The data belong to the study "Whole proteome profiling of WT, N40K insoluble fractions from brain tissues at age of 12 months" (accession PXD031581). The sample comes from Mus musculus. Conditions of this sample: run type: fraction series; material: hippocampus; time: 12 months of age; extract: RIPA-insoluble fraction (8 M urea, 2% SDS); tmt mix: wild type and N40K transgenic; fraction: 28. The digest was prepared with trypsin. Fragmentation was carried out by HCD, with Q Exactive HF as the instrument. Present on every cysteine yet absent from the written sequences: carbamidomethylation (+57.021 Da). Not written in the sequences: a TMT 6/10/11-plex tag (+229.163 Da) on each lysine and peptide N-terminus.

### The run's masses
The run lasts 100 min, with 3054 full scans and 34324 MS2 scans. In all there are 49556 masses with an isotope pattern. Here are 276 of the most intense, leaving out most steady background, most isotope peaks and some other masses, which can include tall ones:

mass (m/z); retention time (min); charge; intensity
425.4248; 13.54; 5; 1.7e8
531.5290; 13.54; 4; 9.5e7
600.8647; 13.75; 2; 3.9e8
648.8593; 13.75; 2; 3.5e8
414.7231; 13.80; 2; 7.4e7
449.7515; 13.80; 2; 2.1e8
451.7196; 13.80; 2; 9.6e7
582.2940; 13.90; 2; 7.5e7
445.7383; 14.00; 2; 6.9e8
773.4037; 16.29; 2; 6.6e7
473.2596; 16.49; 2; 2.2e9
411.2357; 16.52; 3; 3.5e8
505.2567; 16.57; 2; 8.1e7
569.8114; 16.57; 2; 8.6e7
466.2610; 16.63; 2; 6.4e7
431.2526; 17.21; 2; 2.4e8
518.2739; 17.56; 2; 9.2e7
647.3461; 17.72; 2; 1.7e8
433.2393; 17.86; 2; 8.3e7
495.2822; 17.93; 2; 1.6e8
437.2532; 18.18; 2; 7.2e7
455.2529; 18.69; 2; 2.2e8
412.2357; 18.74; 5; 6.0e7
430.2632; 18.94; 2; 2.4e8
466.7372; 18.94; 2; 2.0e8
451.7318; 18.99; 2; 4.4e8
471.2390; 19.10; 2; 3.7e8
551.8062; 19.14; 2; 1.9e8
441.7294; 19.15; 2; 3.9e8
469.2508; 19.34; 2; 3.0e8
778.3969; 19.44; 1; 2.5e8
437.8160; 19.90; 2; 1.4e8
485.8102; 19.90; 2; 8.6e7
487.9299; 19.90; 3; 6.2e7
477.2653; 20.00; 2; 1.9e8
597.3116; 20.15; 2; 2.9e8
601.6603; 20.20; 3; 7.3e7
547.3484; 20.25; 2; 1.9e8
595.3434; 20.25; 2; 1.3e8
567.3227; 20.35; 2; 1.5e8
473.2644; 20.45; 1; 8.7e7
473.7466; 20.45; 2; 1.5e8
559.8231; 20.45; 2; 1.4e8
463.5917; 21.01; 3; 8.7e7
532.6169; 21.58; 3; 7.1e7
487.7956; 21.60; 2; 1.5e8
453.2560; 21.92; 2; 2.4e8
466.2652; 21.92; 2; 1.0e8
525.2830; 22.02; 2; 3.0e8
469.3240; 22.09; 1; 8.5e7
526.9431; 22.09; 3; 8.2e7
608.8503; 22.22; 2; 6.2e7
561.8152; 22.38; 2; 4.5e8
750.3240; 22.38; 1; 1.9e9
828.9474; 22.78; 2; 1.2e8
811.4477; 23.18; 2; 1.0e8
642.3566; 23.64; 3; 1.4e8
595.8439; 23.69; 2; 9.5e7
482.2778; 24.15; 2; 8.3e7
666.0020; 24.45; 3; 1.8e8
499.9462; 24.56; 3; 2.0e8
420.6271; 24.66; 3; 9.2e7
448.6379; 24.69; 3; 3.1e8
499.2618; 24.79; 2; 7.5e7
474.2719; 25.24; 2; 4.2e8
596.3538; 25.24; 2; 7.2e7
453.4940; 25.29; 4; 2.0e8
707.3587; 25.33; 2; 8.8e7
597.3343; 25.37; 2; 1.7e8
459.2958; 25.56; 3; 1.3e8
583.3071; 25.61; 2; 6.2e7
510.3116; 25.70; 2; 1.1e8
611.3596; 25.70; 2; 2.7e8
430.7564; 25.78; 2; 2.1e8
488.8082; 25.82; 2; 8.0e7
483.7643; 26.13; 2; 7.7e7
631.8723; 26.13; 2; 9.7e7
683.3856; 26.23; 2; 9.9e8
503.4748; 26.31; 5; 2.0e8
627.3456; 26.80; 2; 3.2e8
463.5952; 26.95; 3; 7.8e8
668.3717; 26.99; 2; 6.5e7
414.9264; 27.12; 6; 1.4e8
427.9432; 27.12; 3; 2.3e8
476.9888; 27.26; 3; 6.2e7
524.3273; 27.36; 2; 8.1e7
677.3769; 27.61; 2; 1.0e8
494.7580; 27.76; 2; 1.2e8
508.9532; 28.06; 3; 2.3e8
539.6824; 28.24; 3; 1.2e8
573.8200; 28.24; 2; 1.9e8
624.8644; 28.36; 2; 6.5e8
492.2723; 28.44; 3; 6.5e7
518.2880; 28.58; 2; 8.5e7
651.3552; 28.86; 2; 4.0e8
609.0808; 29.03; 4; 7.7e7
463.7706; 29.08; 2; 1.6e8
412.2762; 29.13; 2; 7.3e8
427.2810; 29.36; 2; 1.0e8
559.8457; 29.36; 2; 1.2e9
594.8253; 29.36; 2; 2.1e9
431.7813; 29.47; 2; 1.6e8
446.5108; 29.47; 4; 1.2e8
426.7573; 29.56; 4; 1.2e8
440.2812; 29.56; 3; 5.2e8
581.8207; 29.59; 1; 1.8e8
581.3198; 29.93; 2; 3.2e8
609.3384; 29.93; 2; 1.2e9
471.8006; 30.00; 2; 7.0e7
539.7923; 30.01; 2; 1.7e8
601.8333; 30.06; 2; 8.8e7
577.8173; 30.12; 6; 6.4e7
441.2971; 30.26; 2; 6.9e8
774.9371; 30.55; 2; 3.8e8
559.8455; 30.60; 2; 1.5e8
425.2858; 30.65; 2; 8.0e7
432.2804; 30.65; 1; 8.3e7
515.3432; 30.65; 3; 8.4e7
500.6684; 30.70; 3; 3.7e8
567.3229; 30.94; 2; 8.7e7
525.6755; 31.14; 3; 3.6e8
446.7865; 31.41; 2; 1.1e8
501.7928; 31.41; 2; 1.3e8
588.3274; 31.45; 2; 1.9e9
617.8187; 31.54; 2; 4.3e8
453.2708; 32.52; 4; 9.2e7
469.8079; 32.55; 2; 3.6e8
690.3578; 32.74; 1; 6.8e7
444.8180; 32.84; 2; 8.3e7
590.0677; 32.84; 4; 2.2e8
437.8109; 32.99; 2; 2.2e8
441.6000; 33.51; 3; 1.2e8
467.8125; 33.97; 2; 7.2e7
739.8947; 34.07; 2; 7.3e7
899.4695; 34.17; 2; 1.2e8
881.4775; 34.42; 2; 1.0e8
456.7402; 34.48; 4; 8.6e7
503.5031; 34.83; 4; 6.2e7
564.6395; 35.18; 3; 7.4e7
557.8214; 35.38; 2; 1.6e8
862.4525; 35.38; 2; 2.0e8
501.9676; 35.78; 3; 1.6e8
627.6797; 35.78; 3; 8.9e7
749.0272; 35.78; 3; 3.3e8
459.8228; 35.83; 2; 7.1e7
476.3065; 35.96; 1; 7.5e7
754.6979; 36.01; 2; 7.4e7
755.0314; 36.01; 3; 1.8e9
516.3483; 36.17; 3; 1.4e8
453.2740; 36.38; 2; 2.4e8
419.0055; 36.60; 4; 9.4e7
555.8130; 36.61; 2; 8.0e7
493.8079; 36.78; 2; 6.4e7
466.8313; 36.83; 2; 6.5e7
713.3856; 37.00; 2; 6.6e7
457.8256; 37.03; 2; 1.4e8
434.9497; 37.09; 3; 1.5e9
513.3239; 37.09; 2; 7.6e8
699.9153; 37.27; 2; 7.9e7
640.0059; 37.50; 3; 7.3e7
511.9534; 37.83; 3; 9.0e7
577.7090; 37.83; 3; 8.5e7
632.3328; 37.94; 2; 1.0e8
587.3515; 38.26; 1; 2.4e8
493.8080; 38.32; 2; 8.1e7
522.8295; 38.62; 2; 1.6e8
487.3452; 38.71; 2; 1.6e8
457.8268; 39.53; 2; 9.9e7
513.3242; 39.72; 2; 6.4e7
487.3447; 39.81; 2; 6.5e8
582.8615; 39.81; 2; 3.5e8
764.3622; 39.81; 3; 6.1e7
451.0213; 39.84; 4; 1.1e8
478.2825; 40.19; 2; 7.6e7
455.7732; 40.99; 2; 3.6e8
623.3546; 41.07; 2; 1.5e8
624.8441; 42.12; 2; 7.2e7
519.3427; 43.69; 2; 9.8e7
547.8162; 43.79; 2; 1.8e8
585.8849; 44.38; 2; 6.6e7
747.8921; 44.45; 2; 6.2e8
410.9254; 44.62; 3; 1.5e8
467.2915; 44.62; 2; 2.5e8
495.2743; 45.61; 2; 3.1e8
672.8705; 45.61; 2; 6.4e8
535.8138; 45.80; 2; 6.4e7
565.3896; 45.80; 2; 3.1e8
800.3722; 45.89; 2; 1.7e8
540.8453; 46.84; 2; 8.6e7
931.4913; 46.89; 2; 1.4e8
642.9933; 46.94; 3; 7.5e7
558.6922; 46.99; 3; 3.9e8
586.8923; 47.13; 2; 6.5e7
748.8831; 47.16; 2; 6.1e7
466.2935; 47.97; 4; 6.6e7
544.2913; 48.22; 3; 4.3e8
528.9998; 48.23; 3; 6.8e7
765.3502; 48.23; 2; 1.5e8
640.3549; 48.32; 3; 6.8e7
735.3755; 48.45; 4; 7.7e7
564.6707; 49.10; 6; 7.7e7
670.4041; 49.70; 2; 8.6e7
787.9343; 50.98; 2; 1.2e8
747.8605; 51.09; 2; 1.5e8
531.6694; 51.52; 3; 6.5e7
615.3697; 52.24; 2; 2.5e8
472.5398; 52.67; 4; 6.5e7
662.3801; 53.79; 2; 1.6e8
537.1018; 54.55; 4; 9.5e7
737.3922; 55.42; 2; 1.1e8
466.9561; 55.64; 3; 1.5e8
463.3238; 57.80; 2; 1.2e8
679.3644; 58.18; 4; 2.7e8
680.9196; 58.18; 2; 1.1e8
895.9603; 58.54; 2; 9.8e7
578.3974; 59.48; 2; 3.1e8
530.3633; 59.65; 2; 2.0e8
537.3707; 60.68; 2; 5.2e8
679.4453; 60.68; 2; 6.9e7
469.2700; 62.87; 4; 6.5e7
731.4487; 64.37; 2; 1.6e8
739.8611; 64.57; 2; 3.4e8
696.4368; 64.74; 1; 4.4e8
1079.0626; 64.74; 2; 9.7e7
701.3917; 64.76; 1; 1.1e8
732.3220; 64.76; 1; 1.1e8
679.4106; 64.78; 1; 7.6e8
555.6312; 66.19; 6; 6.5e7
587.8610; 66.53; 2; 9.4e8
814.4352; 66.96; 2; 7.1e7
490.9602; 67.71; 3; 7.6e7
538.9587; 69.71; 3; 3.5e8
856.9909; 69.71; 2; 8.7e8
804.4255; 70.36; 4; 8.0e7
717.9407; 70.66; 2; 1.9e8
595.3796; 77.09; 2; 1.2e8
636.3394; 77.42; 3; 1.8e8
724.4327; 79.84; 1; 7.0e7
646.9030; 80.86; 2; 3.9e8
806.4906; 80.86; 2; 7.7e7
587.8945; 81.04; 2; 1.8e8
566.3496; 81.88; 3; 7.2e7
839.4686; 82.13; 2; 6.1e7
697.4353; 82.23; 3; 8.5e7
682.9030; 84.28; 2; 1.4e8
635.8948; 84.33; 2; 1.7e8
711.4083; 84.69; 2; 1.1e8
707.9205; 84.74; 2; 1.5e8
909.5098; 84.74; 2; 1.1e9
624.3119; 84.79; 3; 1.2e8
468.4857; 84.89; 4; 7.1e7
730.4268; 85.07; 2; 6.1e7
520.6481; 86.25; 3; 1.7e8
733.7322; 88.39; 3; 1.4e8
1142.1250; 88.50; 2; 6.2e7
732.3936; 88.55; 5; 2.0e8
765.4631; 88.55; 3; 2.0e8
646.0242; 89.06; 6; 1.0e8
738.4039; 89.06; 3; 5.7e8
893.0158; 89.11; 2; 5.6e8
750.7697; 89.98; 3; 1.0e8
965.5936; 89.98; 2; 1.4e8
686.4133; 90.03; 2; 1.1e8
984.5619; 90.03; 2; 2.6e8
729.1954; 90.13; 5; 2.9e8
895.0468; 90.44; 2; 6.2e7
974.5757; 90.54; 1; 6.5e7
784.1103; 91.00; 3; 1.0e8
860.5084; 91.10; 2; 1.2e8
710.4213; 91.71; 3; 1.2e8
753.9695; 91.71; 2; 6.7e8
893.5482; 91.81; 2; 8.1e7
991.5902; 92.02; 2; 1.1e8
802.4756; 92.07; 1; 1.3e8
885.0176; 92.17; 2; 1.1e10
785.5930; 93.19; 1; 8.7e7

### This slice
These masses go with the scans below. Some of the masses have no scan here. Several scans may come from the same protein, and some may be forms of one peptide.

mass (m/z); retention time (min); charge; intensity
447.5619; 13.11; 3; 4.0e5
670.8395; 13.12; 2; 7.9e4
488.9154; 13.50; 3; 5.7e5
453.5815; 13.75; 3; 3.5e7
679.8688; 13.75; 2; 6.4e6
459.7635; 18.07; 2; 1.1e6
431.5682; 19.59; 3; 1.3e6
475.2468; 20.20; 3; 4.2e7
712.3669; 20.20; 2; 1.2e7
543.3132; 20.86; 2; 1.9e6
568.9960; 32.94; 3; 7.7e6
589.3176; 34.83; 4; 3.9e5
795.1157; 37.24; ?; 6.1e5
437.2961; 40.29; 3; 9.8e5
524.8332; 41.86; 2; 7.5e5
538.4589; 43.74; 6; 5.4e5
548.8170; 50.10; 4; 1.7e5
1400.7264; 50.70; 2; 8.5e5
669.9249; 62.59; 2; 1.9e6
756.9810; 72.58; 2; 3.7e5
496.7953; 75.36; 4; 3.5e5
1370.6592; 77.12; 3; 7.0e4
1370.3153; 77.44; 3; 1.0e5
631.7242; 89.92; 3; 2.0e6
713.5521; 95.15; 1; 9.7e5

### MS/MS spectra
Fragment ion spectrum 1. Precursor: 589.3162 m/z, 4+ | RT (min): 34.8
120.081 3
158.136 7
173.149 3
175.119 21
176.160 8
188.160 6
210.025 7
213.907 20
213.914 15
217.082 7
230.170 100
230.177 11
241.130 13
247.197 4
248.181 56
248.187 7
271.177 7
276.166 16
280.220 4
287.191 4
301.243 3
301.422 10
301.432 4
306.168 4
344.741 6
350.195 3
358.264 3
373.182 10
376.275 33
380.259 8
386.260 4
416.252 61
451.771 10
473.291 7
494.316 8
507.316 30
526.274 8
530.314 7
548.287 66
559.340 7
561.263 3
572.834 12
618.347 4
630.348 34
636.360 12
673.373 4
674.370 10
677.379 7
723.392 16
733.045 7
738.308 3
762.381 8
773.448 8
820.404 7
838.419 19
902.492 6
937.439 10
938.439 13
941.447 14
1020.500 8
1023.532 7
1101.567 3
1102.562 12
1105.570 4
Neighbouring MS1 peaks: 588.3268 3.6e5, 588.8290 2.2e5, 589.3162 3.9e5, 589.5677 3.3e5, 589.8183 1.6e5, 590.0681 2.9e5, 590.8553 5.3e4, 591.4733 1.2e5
Rank 1: KEDALEDTRDSEMK
ID confidence: 0.99
Protein: Clusterin (Clu, Q06890)
Annotated peaks: 230.170 (whole tag), 548.287 (y7^2+), 416.252 (b3^2+), 630.348 (b7^2+), 376.275 (y1), 507.316 (y2), 838.419 (y5), 723.392 (y4), 636.360 (y3), 572.834 (b6^2+), 373.182 (int. DTR), 451.771 (b4^2+), 762.381 (y11^2+), 820.404 (y5-18), 618.347 (y3-18), 358.264 (y1-18)

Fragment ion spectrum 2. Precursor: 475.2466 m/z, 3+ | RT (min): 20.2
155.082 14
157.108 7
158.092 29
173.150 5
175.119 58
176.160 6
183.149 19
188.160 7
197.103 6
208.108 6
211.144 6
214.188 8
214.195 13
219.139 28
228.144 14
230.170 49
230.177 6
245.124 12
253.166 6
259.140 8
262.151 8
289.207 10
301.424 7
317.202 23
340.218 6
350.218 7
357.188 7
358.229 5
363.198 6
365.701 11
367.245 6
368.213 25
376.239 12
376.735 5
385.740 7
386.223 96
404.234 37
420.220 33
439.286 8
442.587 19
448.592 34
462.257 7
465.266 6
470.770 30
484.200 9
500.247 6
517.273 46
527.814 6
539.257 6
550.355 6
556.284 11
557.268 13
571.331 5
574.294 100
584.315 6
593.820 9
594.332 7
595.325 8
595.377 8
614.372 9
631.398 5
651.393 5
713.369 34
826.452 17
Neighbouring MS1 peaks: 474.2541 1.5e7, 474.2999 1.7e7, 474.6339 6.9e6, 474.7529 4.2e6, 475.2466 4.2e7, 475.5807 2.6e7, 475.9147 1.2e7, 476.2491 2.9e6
Rank 1: SS(+79.97)PLRGPGTSR
ID confidence: 0.98
Protein: Myelin-associated oligodendrocyte basic protein (Mobp, Q9D2P8)
Annotated peaks: 574.294 (y6), 386.223 (b2-98), 175.119 (y1), 230.170 (whole tag), 517.273 (y5), 713.369 (y7-17), 420.220 (y4), 470.770 (y9^2+), 158.092 (y1-17), 317.202 (b1), 442.587 (p-98^3+), 183.149 (int. PL-28), 826.452 (y8-17), 155.082 (int. GP), 557.268 (y6-17), 245.124 (y2-17), 556.284 (y6-18), 365.701 (y7^2+), 289.207 (a1), 484.200 (b2), 259.140 (y5^2+), 262.151 (y2), 157.108 (y1-18), 357.188 (y7-17^2+), 462.257 (y9-17^2+), 500.247 (y5-17), 367.245 (int. PLR), 363.198 (y3), 211.144 (int. PL), 376.735 (b5-98^2+)

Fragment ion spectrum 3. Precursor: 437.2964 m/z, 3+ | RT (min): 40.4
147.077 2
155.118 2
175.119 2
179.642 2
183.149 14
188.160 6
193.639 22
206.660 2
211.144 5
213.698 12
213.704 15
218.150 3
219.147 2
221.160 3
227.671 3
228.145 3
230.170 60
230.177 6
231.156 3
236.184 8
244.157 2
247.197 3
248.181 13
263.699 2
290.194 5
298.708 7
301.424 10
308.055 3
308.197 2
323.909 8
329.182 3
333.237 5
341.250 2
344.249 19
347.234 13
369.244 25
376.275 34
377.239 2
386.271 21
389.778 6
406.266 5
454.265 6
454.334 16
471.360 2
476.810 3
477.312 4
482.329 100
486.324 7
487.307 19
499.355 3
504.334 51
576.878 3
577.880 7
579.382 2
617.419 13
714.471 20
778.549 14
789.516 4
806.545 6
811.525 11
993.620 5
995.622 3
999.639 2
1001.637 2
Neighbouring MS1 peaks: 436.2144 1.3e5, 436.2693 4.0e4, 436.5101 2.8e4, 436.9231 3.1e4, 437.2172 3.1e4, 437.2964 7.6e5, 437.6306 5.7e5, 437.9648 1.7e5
Rank 1: RLPPIQK
ID confidence: 0.99
Protein: Myotubularin-related protein 5 (Sbf1, Q6ZPE2) (or a close relative)
Annotated peaks: 482.329 (b2-17), 230.170 (whole tag), 504.334 (y2), 376.275 (y1), 193.639 (b1^2+), 386.271 (b1), 714.471 (y4), 487.307 (y2-17), 183.149 (int. LP-28), 778.549 (a5), 617.419 (y3), 347.234 (b4^2+), 811.525 (y5), 486.324 (y2-18), 298.708 (b3^2+), 806.545 (b5), 211.144 (int. LP), 406.266 (y5^2+), 290.194 (b3-17^2+), 789.516 (b5-17), 499.355 (b2), 579.382 (b3-17), 471.360 (a2), 308.197 (int. LPP), 244.157 (y2-17^2+)

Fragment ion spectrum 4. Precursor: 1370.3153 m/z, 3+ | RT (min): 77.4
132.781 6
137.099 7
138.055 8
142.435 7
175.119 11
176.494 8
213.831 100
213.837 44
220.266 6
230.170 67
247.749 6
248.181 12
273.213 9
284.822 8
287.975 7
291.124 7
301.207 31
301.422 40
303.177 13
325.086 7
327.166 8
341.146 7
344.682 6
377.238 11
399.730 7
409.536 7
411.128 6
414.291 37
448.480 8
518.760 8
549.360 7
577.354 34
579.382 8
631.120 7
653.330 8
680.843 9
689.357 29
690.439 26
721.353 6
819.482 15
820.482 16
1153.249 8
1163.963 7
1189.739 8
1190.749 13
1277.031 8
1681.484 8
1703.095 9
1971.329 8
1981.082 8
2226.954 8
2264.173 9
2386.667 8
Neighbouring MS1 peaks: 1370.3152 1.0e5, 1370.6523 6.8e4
Rank 1: ALYLEPSDGVSPTQETGEAQSQDDERSALDVASEQR via the M+1 peak
ID confidence: 0.30
Competing matches: ALYLEPSDGVSPTQETGEAQSQ(+0.98)DDERSALDVASEQR [0.20]; ALYLEPSDGVSPTQ(+0.98)ETGEAQSQDDERSALDVASEQR [0.20]; ALYLEPSDGVSPTQETGEAQ(+0.98)SQDDERSALDVASEQR [0.20]
Protein: Myotubularin-related protein 5 (Sbf1, Q6ZPE2)
Annotated peaks (first sequence): 230.170 (whole tag), 414.291 (b2), 577.354 (b3), 301.207 (b1), 689.357 (y6), 690.439 (b4), 820.482 (b5 iso1), 819.482 (b5), 303.177 (y2), 175.119 (y1), 680.843 (y12^2+), 273.213 (a1), 327.166 (int. PTQ), 549.360 (a3)

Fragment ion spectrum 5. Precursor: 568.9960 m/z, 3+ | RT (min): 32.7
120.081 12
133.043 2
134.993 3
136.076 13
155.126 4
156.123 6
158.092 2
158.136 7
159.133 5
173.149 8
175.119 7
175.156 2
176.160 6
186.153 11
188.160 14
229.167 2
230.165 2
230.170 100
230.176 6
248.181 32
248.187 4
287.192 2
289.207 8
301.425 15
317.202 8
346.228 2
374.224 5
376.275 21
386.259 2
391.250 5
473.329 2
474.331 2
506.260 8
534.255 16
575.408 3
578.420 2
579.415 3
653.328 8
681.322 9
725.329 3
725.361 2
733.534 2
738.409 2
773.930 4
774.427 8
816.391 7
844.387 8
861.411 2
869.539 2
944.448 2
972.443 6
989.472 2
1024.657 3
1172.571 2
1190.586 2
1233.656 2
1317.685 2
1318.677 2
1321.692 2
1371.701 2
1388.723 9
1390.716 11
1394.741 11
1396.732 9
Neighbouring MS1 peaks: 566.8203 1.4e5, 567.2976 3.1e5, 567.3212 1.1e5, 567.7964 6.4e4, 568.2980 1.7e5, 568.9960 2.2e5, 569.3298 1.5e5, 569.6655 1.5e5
Rank 1: SGCFYQKK
ID confidence: 0.99
Protein: Myelin-associated oligodendrocyte basic protein (Mobp, Q9D2P8)
Annotated peaks: 230.170 (whole tag), 376.275 (y1), 534.255 (b3), 136.076 (Y immonium), 120.081 (F immonium), 681.322 (b4), 844.387 (b5), 653.328 (a4), 289.207 (a1), 506.260 (a3), 317.202 (b1), 816.391 (a5), 972.443 (b6), 374.224 (b2), 1024.657 (y4), 944.448 (a6), 733.534 (y2), 346.228 (a2), 133.043 (C(cam) immonium)

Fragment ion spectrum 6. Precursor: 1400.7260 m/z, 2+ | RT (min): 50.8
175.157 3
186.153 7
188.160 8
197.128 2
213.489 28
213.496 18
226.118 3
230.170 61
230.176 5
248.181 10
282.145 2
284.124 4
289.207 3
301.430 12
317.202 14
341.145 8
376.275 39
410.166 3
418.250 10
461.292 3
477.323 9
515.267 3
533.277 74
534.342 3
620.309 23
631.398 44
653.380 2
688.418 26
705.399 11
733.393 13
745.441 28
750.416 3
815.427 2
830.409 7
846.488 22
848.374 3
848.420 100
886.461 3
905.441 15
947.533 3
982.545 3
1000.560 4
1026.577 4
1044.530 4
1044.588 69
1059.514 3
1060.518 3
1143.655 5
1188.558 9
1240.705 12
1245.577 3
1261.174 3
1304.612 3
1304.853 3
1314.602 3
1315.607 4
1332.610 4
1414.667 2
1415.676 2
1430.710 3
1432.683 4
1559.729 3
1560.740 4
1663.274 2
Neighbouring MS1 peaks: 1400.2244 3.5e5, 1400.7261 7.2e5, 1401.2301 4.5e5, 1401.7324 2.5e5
Rank 1: STDSLDGPGEGSVQPVPTTGGPGTK via the M+1 peak
ID confidence: 0.98
Protein: Rho GTPase-activating protein 33 (Arhgap33, Q80YF9)
Annotated peaks: 848.420 (b6), 533.277 (b3), 1044.588 (y9), 230.170 (whole tag), 631.398 (y4), 376.275 (y1), 745.441 (y6), 688.418 (y5), 620.309 (b4), 846.488 (y7), 905.441 (b7), 317.202 (b1), 733.393 (b5), 1240.705 (y11), 705.399 (a5), 418.250 (b2), 477.323 (y2), 1188.558 (b10), 341.145 (int. GPGE), 830.409 (b6-18), 1143.655 (y10), 1560.740 (b14 iso1), 1026.577 (y9-18), 284.124 (int. PGE), 1332.610 (b12), 1315.607 (b12-18 iso1), 1060.518 (b9 iso1), 226.118 (int. QP), 1245.577 (b11), 1059.514 (b9), 1559.729 (b14), 534.342 (y3), 515.267 (b3-18), 947.533 (y8), 289.207 (a1), 1314.602 (b12-18), 1304.612 (a12), 197.128 (int. PV)

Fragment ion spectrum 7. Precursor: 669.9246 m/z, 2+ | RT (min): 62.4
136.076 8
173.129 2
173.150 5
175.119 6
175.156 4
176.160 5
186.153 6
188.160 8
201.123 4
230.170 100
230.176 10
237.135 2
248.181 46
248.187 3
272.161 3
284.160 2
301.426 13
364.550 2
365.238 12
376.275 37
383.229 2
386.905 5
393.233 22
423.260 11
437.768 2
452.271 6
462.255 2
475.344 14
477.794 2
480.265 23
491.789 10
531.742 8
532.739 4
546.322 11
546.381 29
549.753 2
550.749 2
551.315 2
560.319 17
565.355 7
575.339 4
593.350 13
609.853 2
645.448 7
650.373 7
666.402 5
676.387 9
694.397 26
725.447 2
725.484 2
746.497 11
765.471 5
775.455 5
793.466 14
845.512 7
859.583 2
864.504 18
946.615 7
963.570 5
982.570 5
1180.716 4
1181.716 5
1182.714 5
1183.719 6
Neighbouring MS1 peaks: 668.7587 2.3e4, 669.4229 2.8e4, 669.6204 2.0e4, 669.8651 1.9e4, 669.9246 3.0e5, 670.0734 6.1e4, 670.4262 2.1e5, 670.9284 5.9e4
Rank 1: YSLTVAVK
ID confidence: 0.99
Protein: Tyrosine-protein kinase ABL2 (Abl2, Q4JIM5) (or a close relative)
Annotated peaks: 230.170 (whole tag), 376.275 (y1), 546.381 (y3), 694.397 (b4), 480.265 (b2), 393.233 (b1), 864.504 (b6), 793.466 (b5), 475.344 (y2), 593.350 (b3), 365.238 (a1), 746.497 (y5), 676.387 (b4-18), 136.076 (Y immonium), 565.355 (a3), 946.615 (y7), 645.448 (y4), 452.271 (a2), 963.570 (b7), 666.402 (a4), 765.471 (a5), 775.455 (b5-18), 575.339 (b3-18), 201.123 (int. SL), 272.161 (int. TVA), 859.583 (y6), 173.129 (int. SL-28), 462.255 (b2-18)

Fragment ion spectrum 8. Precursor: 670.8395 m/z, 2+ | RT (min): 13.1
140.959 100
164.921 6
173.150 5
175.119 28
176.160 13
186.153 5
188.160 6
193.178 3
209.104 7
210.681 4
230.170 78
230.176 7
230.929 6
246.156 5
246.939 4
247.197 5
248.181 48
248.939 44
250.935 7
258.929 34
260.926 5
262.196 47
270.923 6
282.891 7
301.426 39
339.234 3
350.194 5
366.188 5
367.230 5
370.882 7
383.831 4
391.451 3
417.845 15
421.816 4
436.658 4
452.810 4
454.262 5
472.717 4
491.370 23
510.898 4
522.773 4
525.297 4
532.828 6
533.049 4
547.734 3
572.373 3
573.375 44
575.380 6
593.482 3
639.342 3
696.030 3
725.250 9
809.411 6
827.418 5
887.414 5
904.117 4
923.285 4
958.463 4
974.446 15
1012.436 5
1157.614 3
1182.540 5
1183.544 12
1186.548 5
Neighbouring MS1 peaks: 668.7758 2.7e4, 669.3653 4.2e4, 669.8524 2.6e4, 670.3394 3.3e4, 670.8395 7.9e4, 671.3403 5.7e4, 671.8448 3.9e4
Rank 1: HSANTSMHAR
ID confidence: 0.90
Protein: Rho GTPase-activating protein 33 (Arhgap33, Q80YF9)
Annotated peaks: 230.170 (whole tag), 175.119 (y1), 974.446 (y9), 809.411 (b6-18), 366.188 (y3-17), 887.414 (y8), 246.156 (y2), 827.418 (b6), 367.230 (b1), 454.262 (b2), 958.463 (b7), 525.297 (b3), 639.342 (b4), 339.234 (a1)

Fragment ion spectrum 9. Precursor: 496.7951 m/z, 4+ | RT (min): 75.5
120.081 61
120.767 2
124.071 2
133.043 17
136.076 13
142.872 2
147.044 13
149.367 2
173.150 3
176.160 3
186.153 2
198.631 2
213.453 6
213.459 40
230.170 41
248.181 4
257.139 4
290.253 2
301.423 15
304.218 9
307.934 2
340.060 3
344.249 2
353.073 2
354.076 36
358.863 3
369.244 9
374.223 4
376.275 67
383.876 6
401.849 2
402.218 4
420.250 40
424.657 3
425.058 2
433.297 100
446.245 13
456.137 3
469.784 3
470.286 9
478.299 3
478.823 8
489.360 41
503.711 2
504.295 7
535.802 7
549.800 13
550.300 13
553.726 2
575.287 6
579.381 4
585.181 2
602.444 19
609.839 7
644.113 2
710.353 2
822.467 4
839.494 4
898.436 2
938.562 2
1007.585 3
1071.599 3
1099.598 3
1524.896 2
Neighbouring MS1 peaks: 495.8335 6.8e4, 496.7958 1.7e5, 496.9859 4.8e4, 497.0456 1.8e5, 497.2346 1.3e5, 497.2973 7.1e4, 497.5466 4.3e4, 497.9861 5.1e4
Rank 1: RPLQDVCFHLLK
ID confidence: 0.99
Protein: Nuclear pore complex protein Nup98-Nup96 (Nup98, Q6PFD9)
Annotated peaks: 376.275 (y1), 120.081 (F immonium), 489.360 (y2), 230.170 (whole tag), 420.250 (b5^2+), 602.444 (y3), 133.043 (C(cam) immonium), 550.300 (b7^2+ iso1), 549.800 (b7^2+), 839.494 (b5), 579.381 (b3-17), 822.467 (b5-17), 469.784 (b6^2+), 938.562 (b6)

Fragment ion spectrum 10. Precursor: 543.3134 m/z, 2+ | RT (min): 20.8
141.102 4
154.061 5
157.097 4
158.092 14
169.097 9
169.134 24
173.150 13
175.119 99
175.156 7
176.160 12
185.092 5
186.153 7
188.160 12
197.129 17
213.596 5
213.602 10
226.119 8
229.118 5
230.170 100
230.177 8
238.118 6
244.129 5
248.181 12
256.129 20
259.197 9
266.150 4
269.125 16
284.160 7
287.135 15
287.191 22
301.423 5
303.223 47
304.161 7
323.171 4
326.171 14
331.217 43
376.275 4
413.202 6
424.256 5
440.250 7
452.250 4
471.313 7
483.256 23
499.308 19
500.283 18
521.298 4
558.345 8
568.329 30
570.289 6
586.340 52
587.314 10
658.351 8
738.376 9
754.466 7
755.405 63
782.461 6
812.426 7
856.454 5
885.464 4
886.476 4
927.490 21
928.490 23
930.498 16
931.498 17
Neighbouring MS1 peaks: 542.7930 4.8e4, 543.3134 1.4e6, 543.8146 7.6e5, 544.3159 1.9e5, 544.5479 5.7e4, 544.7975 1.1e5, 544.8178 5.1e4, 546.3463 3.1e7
Rank 1: TPASPVER
ID confidence: 0.99
Protein: Rho GTPase-activating protein 33 (Arhgap33, Q80YF9)
Annotated peaks: 230.170 (whole tag), 175.119 (y1), 755.405 (y7), 586.340 (b4), 303.223 (a1), 331.217 (b1), 568.329 (b4-18), 169.134 (int. PV-28), 483.256 (y4-17), 256.129 (int. PAS), 499.308 (b3), 500.283 (y4), 197.129 (int. PV), 287.135 (y2-17), 326.171 (int. PVE), 158.092 (y1-17), 587.314 (y5), 738.376 (y7-17), 169.097 (int. PA), 558.345 (a4), 658.351 (y6), 284.160 (int. SPV), 471.313 (a3), 304.161 (y2), 754.466 (a6), 238.118 (int. PAS-18), 782.461 (b6), 413.202 (int. SPVE), 570.289 (y5-17), 229.118 (int. VE), 185.092 (int. SP), 266.150 (int. SPV-18), 141.102 (int. PA-28), 452.250 (int. PASPV), 157.097 (int. SP-28)

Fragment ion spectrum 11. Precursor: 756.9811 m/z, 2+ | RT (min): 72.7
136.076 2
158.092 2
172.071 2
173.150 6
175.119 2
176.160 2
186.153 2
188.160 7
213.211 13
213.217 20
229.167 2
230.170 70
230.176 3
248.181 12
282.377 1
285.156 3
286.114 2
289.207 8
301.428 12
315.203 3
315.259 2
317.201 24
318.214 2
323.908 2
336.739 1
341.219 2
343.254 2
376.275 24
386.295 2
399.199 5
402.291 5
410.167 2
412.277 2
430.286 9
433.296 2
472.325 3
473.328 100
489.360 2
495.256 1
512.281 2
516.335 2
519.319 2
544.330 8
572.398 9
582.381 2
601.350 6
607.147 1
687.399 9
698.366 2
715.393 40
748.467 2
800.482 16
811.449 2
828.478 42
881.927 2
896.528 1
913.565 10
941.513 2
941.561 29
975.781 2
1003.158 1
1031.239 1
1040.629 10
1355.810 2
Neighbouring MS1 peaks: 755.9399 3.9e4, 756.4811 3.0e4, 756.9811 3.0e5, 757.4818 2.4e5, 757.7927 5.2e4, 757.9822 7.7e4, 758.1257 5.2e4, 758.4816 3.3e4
Rank 1: SLNGNLLVPK
ID confidence: 0.99
Protein: Neuroendocrine convertase 1 (Pcsk1, P63239)
Annotated peaks: 473.328 (y2), 230.170 (whole tag), 828.478 (b6), 715.393 (b5), 941.561 (b7), 376.275 (y1), 317.201 (b1), 800.482 (a6), 1040.629 (b8), 913.565 (a7), 687.399 (a5), 572.398 (y3), 430.286 (b2), 289.207 (a1), 544.330 (b3), 601.350 (b4), 402.291 (a2), 399.199 (int. LNGN), 285.156 (int. LNG), 811.449 (b6-17), 341.219 (int. NLL), 412.277 (b2-18), 748.467 (p-17^2+), 516.335 (a3), 286.114 (int. NGN), 172.071 (int. NG), 698.366 (b5-17)

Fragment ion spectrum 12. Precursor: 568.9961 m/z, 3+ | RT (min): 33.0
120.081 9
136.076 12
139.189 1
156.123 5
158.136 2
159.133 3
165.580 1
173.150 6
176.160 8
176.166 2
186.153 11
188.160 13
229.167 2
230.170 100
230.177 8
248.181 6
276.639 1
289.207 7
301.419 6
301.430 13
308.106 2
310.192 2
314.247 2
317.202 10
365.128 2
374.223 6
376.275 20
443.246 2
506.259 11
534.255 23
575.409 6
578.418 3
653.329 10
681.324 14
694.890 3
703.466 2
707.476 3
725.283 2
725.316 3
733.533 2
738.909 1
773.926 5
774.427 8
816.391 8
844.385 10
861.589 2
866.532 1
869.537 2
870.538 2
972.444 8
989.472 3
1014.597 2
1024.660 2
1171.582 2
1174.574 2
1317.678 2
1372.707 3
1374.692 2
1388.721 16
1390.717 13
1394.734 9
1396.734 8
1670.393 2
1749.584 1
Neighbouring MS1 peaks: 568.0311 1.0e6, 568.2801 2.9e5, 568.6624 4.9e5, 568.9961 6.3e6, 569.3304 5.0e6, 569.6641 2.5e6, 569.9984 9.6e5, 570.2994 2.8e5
The same precursor as scan 5 and at about the same time. Shared peaks include scan 5's b2, b3, b4, b5, b6, y1, y2 and y4.
Rank 1: SGCFYQKK
ID confidence: 0.99
Protein: Myelin-associated oligodendrocyte basic protein (Mobp, Q9D2P8)
Annotated peaks: 230.170 (whole tag), 534.255 (b3), 376.275 (y1), 681.324 (b4), 136.076 (Y immonium), 506.259 (a3), 653.329 (a4), 317.202 (b1), 844.385 (b5), 120.081 (F immonium), 816.391 (a5), 972.444 (b6), 289.207 (a1), 374.223 (b2), 694.890 (y7^2+), 733.533 (y2), 1024.660 (y4), 861.589 (y3), 365.128 (int. GCF)

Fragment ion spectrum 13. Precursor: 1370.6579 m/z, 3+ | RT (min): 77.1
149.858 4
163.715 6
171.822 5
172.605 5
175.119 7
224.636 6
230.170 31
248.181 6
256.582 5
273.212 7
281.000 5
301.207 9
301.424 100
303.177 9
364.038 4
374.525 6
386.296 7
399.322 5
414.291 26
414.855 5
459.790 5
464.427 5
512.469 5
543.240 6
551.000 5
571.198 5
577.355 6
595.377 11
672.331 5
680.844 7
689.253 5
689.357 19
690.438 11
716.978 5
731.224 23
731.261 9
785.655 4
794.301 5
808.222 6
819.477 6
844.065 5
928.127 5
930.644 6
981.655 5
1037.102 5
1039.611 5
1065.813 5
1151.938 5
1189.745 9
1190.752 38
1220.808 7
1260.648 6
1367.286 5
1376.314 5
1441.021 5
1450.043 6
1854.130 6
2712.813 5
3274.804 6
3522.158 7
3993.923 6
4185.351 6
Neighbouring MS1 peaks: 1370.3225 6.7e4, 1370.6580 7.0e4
Rank 1: ALYLEPSDGVSPTQETGEAQSQDDERSALDVASEQR via the M+2 peak
ID confidence: 0.85
Protein: Myotubularin-related protein 5 (Sbf1, Q6ZPE2)
Annotated peaks: 230.170 (whole tag), 414.291 (b2), 689.357 (y6), 690.438 (b4), 301.207 (b1), 303.177 (y2), 680.844 (y12^2+), 386.296 (a2), 273.212 (a1), 175.119 (y1), 819.477 (b5), 543.240 (int. PSDGVS), 577.355 (b3), 672.331 (y6-17)

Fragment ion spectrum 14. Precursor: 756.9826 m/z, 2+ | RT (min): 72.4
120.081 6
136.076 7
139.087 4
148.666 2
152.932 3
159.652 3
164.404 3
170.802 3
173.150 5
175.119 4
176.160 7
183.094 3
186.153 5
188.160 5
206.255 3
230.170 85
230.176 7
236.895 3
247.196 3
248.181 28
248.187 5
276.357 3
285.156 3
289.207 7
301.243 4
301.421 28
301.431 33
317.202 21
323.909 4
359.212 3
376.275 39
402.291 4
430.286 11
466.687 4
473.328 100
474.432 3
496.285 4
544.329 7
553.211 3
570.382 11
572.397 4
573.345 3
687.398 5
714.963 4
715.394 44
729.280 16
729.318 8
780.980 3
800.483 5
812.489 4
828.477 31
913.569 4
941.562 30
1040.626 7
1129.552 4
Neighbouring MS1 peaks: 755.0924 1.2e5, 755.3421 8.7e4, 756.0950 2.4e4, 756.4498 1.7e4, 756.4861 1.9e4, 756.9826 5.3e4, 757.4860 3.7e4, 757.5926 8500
Same precursor as scan 11 and at about the same time. Recurring here: scan 11's b3, b5, b6, b7, b8, y1, y2 and y3.
Rank 1: SLNGNLLVPK
ID confidence: 0.99
Protein: Neuroendocrine convertase 1 (Pcsk1, P63239)
Annotated peaks: 473.328 (y2), 230.170 (whole tag), 715.394 (b5), 376.275 (y1), 828.477 (b6), 941.562 (b7), 317.202 (b1), 430.286 (b2), 289.207 (a1), 544.329 (b3), 1040.626 (b8), 687.398 (a5), 800.483 (a6), 402.291 (a2), 913.569 (a7), 572.397 (y3), 285.156 (int. LNG)

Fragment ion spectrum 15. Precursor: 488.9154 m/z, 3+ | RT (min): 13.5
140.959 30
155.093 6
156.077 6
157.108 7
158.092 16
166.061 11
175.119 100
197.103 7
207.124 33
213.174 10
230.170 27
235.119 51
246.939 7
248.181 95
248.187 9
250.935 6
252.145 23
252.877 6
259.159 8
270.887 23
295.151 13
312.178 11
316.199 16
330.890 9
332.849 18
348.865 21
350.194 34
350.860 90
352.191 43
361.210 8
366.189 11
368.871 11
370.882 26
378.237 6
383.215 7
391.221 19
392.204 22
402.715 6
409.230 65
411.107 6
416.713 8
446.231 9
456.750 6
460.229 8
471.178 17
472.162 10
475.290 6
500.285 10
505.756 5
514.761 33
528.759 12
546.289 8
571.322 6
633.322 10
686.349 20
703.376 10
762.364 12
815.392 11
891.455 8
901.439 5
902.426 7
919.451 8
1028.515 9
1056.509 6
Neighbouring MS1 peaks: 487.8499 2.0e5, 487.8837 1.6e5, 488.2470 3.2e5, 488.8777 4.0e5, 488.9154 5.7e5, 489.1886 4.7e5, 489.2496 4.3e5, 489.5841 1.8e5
Rank 1: MRADESHPHR
ID confidence: 0.99
Protein: Myotubularin-related protein 5 (Sbf1, Q6ZPE2)
Annotated peaks: 175.119 (y1), 409.230 (y3), 352.191 (b4^2+), 230.170 (whole tag), 392.204 (y3-17), 686.349 (b4-17), 391.221 (y3-18), 158.092 (y1-17), 295.151 (y2-17), 762.364 (y6), 528.759 (b7^2+), 815.392 (b5-17), 312.178 (y2), 703.376 (b4), 633.322 (y5), 500.285 (b2-17), 1028.515 (a7), 259.159 (b2^2+), 416.713 (b5^2+), 361.210 (b1), 460.229 (b6^2+), 546.289 (y4), 891.455 (a6), 919.451 (b6), 902.426 (b6-17), 157.108 (y1-18), 571.322 (b3-17), 1056.509 (b7), 901.439 (b6-18)

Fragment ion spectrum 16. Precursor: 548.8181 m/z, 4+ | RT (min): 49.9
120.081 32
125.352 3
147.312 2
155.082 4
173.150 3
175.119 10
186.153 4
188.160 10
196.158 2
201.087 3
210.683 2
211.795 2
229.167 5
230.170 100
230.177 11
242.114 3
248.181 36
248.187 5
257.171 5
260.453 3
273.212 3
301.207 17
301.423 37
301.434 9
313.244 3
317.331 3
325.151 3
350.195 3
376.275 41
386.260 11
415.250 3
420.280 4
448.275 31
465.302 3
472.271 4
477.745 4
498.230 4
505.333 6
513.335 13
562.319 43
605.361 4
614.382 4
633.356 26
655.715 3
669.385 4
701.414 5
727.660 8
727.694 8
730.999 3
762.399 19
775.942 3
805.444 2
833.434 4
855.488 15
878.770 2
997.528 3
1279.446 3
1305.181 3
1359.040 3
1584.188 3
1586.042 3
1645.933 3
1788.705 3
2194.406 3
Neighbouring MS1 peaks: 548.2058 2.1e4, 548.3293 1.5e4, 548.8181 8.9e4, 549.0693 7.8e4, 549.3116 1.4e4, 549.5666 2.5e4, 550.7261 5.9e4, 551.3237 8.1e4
Rank 1: AFNAEAFKPGSTHK
ID confidence: 0.99
Protein: Protein RRP5 homolog (Pdcd11, Q6NS46)
Annotated peaks: 230.170 (whole tag), 562.319 (b3), 376.275 (y1), 120.081 (F immonium), 448.275 (b2), 633.356 (b4), 762.399 (b5), 301.207 (b1), 855.488 (y6), 513.335 (y2), 505.333 (int. FK), 701.414 (y4), 257.171 (y2^2+), 420.280 (a2), 614.382 (y3), 669.385 (b8^2+), 605.361 (a4), 833.434 (b6), 155.082 (int. PG), 201.087 (int. AE), 273.212 (a1), 242.114 (int. PGS), 805.444 (a6)

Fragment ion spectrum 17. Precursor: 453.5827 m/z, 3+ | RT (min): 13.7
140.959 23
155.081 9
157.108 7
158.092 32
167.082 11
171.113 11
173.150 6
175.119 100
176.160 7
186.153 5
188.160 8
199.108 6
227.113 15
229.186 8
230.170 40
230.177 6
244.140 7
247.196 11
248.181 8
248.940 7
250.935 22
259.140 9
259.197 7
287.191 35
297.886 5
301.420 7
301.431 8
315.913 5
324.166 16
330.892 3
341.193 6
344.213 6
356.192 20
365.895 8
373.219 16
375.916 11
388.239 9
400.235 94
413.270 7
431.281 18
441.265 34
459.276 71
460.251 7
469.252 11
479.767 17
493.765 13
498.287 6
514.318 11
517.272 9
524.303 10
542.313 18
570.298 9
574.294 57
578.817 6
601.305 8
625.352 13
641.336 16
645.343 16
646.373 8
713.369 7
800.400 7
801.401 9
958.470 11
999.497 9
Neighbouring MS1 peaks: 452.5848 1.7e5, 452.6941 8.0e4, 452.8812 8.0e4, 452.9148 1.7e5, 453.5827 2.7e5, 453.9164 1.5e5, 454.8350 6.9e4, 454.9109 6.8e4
Rank 1: GPGTSRGGSPTR
ID confidence: 0.99
Protein: Myelin-associated oligodendrocyte basic protein (Mobp, Q9D2P8)
Annotated peaks: 175.119 (y1), 574.294 (y6), 230.170 (whole tag), 287.191 (b1), 441.265 (b3), 158.092 (y1-17), 356.192 (y3-17), 542.313 (b4), 373.219 (y3), 493.765 (b9^2+), 514.318 (a4), 958.470 (y10-17), 524.303 (b4-18), 259.140 (y5^2+), 517.272 (y5), 800.400 (y8-17), 713.369 (y7-17), 259.197 (a1), 413.270 (a3), 460.251 (y4), 157.108 (y1-18)

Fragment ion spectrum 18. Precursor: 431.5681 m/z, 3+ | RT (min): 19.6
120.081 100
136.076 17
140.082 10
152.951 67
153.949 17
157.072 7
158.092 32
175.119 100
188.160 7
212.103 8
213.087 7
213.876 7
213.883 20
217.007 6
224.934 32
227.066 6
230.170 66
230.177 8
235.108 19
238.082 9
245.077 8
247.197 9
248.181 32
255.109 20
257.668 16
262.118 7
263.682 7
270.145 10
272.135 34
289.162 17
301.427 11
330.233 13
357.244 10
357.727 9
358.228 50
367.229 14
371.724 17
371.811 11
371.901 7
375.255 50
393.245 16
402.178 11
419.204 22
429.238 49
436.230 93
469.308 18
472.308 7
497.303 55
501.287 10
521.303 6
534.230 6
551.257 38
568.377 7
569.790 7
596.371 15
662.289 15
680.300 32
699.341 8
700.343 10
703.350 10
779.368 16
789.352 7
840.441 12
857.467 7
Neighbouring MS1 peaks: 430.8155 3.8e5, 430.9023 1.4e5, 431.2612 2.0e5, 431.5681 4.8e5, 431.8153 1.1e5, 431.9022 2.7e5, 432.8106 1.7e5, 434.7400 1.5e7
Rank 1: QRVEDFNR
ID confidence: 0.99
Protein: Protein FAM32A (Fam32a, Q9CR80)
Annotated peaks: 175.119 (y1), 120.081 (F immonium), 436.230 (y3), 230.170 (whole tag), 497.303 (b2-17), 358.228 (b1), 429.238 (b5^2+), 551.257 (y4), 272.135 (y2-17), 680.300 (y5), 158.092 (y1-17), 419.204 (y3-17), 289.162 (y2), 371.724 (b4^2+), 257.668 (b2^2+), 779.368 (y6), 662.289 (y5-18), 596.371 (b3-17), 330.233 (a1), 840.441 (b5-17), 245.077 (int. ED), 262.118 (int. FN), 857.467 (b5), 534.230 (y4-17), 227.066 (int. ED-18)

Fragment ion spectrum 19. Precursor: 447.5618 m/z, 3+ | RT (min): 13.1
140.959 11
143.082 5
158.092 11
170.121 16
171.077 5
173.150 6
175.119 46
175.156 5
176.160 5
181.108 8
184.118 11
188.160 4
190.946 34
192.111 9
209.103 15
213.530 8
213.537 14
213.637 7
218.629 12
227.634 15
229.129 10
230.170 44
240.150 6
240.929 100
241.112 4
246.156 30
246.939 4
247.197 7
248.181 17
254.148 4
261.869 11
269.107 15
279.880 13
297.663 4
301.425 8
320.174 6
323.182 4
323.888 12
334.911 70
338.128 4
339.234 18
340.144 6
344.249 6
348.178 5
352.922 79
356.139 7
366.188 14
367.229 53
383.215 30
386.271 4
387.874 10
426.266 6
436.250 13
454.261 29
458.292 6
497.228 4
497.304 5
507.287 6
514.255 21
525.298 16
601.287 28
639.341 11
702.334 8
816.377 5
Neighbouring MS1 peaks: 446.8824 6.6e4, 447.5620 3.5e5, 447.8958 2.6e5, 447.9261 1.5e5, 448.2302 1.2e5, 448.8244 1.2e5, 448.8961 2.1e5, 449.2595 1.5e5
Same neutral mass as scan 8, in a different charge state and at about the same time. The peaks in common include scan 8's b1, b2, b3, b4, y1 and y2.
Rank 1: HSANTSMHAR
ID confidence: 0.99
Protein: Rho GTPase-activating protein 33 (Arhgap33, Q80YF9)
Annotated peaks: 367.229 (b1), 175.119 (y1), 230.170 (whole tag), 246.156 (y2), 383.215 (y3), 454.261 (b2), 601.287 (y5), 514.255 (y4), 339.234 (a1), 525.298 (b3), 269.107 (int. MH), 227.634 (b2^2+), 209.103 (int. HA), 366.188 (y3-17), 436.250 (b2-18), 218.629 (b2-18^2+), 184.118 (b1^2+), 158.092 (y1-17), 639.341 (b4), 229.129 (y2-17), 192.111 (y3^2+), 181.108 (int. HA-28), 702.334 (y6), 356.139 (int. SMH), 426.266 (a2), 320.174 (b4^2+), 507.287 (b3-18), 340.144 (int. MHA), 497.304 (a3), 816.377 (y7), 338.128 (int. SMH-18), 497.228 (y4-17), 241.112 (int. MH-28), 254.148 (b3-18^2+)

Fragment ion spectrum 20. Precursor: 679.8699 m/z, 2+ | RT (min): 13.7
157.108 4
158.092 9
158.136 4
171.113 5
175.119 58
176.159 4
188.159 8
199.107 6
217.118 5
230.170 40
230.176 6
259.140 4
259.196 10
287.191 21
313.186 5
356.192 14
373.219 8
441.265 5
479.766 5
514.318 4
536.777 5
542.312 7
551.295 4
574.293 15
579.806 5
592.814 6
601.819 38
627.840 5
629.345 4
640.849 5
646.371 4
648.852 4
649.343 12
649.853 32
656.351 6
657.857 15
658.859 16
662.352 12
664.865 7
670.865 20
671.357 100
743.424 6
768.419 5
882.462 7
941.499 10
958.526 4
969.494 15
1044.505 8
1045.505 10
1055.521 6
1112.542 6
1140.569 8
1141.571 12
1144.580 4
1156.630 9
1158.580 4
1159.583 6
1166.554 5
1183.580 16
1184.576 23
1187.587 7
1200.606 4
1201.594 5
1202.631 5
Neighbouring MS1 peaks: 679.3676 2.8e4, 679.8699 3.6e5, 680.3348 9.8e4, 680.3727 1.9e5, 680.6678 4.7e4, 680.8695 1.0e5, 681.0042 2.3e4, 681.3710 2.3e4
The same neutral mass as scan 17, at another charge and at about the same time. Shared peaks include scan 17's b1, b3, b4, y1, y3 and y6.
Rank 1: GPGTSRGGSPTR
ID confidence: 0.99
Protein: Myelin-associated oligodendrocyte basic protein (Mobp, Q9D2P8)
Annotated peaks: 671.357 (p-17^2+), 175.119 (y1), 230.170 (whole tag), 287.191 (b1), 670.865 (p-18^2+), 574.293 (y6), 969.494 (b9-17), 356.192 (y3-17), 259.196 (a1), 158.092 (y1-17), 373.219 (y3), 882.462 (b8-17), 542.312 (b4), 199.107 (int. PT), 1055.521 (y11-17), 592.814 (b11^2+), 441.265 (b3), 536.777 (y11^2+), 171.113 (int. PT-28), 768.419 (b6-17), 259.140 (y2-17), 157.108 (y1-18), 629.345 (b5), 514.318 (a4)

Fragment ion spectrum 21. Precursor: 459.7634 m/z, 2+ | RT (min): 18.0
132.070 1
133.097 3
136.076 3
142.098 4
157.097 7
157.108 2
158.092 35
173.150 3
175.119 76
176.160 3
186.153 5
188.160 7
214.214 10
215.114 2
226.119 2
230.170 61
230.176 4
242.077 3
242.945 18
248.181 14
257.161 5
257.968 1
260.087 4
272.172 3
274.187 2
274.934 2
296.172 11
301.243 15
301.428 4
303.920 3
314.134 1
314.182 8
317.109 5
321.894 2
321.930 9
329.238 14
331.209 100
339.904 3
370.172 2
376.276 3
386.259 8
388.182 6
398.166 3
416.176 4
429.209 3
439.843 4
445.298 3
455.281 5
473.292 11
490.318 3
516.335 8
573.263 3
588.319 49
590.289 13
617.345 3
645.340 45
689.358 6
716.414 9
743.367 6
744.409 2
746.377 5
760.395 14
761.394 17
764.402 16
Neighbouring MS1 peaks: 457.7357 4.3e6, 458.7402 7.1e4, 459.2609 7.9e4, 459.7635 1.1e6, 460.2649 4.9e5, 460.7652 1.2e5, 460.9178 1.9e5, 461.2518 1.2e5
Rank 1: VGSDGVR
ID confidence: 0.99
Protein: F-box/LRR-repeat protein 15 (Fbxl15, Q91W61)
Annotated peaks: 331.209 (y3), 175.119 (y1), 230.170 (whole tag), 588.319 (b4), 645.340 (b5), 158.092 (y1-17), 301.243 (a1), 329.238 (b1), 590.289 (y6), 473.292 (b3), 716.414 (a6), 314.182 (y3-17), 386.259 (b2), 157.097 (int. GV), 317.109 (int. GSDG), 257.161 (y2-17), 455.281 (b3-18), 260.087 (int. GSD), 429.209 (y4-17), 445.298 (a3), 573.263 (y6-17), 242.077 (int. GSD-18), 617.345 (a5), 157.108 (y1-18), 744.409 (b6), 274.187 (y2)

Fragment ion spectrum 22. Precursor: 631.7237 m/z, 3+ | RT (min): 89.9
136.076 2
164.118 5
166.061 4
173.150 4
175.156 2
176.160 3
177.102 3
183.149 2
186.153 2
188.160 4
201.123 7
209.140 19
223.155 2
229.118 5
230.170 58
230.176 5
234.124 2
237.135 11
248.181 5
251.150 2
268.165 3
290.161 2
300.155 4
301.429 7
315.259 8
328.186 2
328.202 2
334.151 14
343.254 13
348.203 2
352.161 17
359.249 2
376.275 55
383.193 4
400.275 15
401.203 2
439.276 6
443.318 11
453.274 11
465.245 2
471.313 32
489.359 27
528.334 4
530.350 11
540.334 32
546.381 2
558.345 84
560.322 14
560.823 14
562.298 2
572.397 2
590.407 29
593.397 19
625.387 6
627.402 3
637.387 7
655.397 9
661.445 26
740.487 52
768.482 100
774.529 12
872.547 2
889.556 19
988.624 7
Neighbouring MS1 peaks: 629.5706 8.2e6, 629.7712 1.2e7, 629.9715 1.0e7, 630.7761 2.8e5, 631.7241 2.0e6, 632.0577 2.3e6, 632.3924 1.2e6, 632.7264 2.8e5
Rank 1: LGASPLHVDLATLK
ID confidence: 0.99
Protein: V-type proton ATPase subunit S1 (Atp6ap1, Q9R1Q9)
Annotated peaks: 768.482 (b6), 558.345 (b4), 230.170 (whole tag), 376.275 (y1), 740.487 (a6), 540.334 (b4-18), 471.313 (b3), 590.407 (y3), 489.359 (y2), 661.445 (y4), 889.556 (y6), 209.140 (int. HV-28), 352.161 (int. HVD), 400.275 (b2), 560.823 (b9^2+ iso1), 560.322 (b9^2+), 343.254 (b1), 774.529 (y5), 237.135 (int. HV), 530.350 (a4), 453.274 (b7^2+), 443.318 (a3), 655.397 (b5), 315.259 (a1), 637.387 (b5-18), 988.624 (y7), 201.123 (int. DL-28), 229.118 (int. DL), 300.155 (int. DLA), 627.402 (a5), 465.245 (int. LHVD), 251.150 (int. LH), 348.203 (int. PLH), 401.203 (int. DLAT), 328.186 (int. VDL), 562.298 (int. PLHVD), 572.397 (y3-18), 359.249 (y1-17), 223.155 (int. LH-28)

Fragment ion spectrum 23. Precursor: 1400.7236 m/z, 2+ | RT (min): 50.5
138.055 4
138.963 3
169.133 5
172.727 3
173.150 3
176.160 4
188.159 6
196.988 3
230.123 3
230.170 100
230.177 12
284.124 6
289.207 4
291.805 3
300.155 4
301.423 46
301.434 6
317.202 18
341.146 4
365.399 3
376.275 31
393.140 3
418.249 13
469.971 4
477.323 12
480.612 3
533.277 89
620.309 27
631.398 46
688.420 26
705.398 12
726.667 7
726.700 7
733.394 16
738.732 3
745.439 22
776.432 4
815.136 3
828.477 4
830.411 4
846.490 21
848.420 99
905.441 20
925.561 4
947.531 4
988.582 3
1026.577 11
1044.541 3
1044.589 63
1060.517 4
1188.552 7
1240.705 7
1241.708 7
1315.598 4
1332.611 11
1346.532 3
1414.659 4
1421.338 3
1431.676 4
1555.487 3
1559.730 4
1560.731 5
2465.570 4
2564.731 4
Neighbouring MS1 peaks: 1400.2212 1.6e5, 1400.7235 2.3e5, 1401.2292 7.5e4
Rank 1: STDSLDGPGEGSVQPVPTTGGPGTK via the M+1 peak
ID confidence: 0.90
Competing matches: STDSLDGPGEGSVQ(+0.98)PVPTTGGPGTK [0.05]
Protein: Rho GTPase-activating protein 33 (Arhgap33, Q80YF9)
Annotated peaks (first sequence): 230.170 (whole tag), 848.420 (b6), 533.277 (b3), 1044.589 (y9), 631.398 (y4), 376.275 (y1), 620.309 (b4), 688.420 (y5), 745.439 (y6), 846.490 (y7), 905.441 (b7), 317.202 (b1), 733.394 (b5), 418.249 (b2), 477.323 (y2), 705.398 (a5), 1332.611 (b12), 1026.577 (y9-18), 1241.708 (y11 iso1), 1240.705 (y11), 1188.552 (b10), 284.124 (int. PGE), 1560.731 (b14 iso1), 1559.730 (b14), 341.146 (int. GPGE), 947.531 (y8), 289.207 (a1), 300.155 (int. PTT), 828.477 (y7-18), 830.411 (b6-18), 1431.676 (b13)

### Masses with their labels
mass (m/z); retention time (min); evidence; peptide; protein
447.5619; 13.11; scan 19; HSANTSMHAR; Arhgap33
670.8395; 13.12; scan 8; HSANTSMHAR; Arhgap33
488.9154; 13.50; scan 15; MRADESHPHR; Sbf1
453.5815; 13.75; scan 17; GPGTSRGGSPTR; Mobp
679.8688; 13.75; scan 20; GPGTSRGGSPTR; Mobp
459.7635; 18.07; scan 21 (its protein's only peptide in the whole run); VGSDGVR; Fbxl15 (rests on one peptide)
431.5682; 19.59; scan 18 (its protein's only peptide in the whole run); QRVEDFNR; Fam32a (rests on one peptide)
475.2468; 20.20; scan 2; SS(+79.97)PLRGPGTSR; Mobp
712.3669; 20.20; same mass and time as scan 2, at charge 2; SS(+79.97)PLRGPGTSR; Mobp
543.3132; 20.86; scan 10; TPASPVER; Arhgap33
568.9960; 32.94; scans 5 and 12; SGCFYQKK; Mobp
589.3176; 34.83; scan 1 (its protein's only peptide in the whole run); KEDALEDTRDSEMK; Clu (rests on one peptide)
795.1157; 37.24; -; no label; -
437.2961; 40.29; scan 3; RLPPIQK; Sbf1 (or a close relative)
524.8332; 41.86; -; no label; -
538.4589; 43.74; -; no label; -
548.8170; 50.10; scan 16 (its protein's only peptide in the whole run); AFNAEAFKPGSTHK; Pdcd11 (rests on one peptide)
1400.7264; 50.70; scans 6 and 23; STDSLDGPGEGSVQPVPTTGGPGTK via the M+1 peak; Arhgap33
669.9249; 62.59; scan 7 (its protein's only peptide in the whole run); YSLTVAVK; Abl2 (or a close relative) (rests on one peptide)
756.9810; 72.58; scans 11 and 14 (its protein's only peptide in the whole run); SLNGNLLVPK; Pcsk1 (rests on one peptide)
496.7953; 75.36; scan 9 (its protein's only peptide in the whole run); RPLQDVCFHLLK; Nup98 (rests on one peptide)
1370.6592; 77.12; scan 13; ALYLEPSDGVSPTQETGEAQSQDDERSALDVASEQR via the M+2 peak; Sbf1
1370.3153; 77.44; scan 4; ALYLEPSDGVSPTQETGEAQSQDDERSALDVASEQR via the M+1 peak (uncertain); Sbf1
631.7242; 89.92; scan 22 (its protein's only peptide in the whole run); LGASPLHVDLATLK; Atp6ap1 (rests on one peptide)
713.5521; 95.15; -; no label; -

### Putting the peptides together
- Scans 2, 5, 12, 17 and 20: 3 peptides of Myelin-associated oligodendrocyte basic protein (Mobp, Q9D2P8). These scans cover residues 49-56 and 149-165 of its 170 residues.
- Scans 3, 4, 13 and 15: 3 peptides of Myotubularin-related protein 5 (Sbf1, Q6ZPE2). These scans cover residues 453-462, 696-731 and 875-881 of its 1867 residues. 1 of the peptides could also come from a close relative.
- Scans 6, 8, 10, 19 and 23: 3 peptides of Rho GTPase-activating protein 33 (Arhgap33, Q80YF9). These scans cover residues 29-53, 477-486 and 591-598 of its 1305 residues.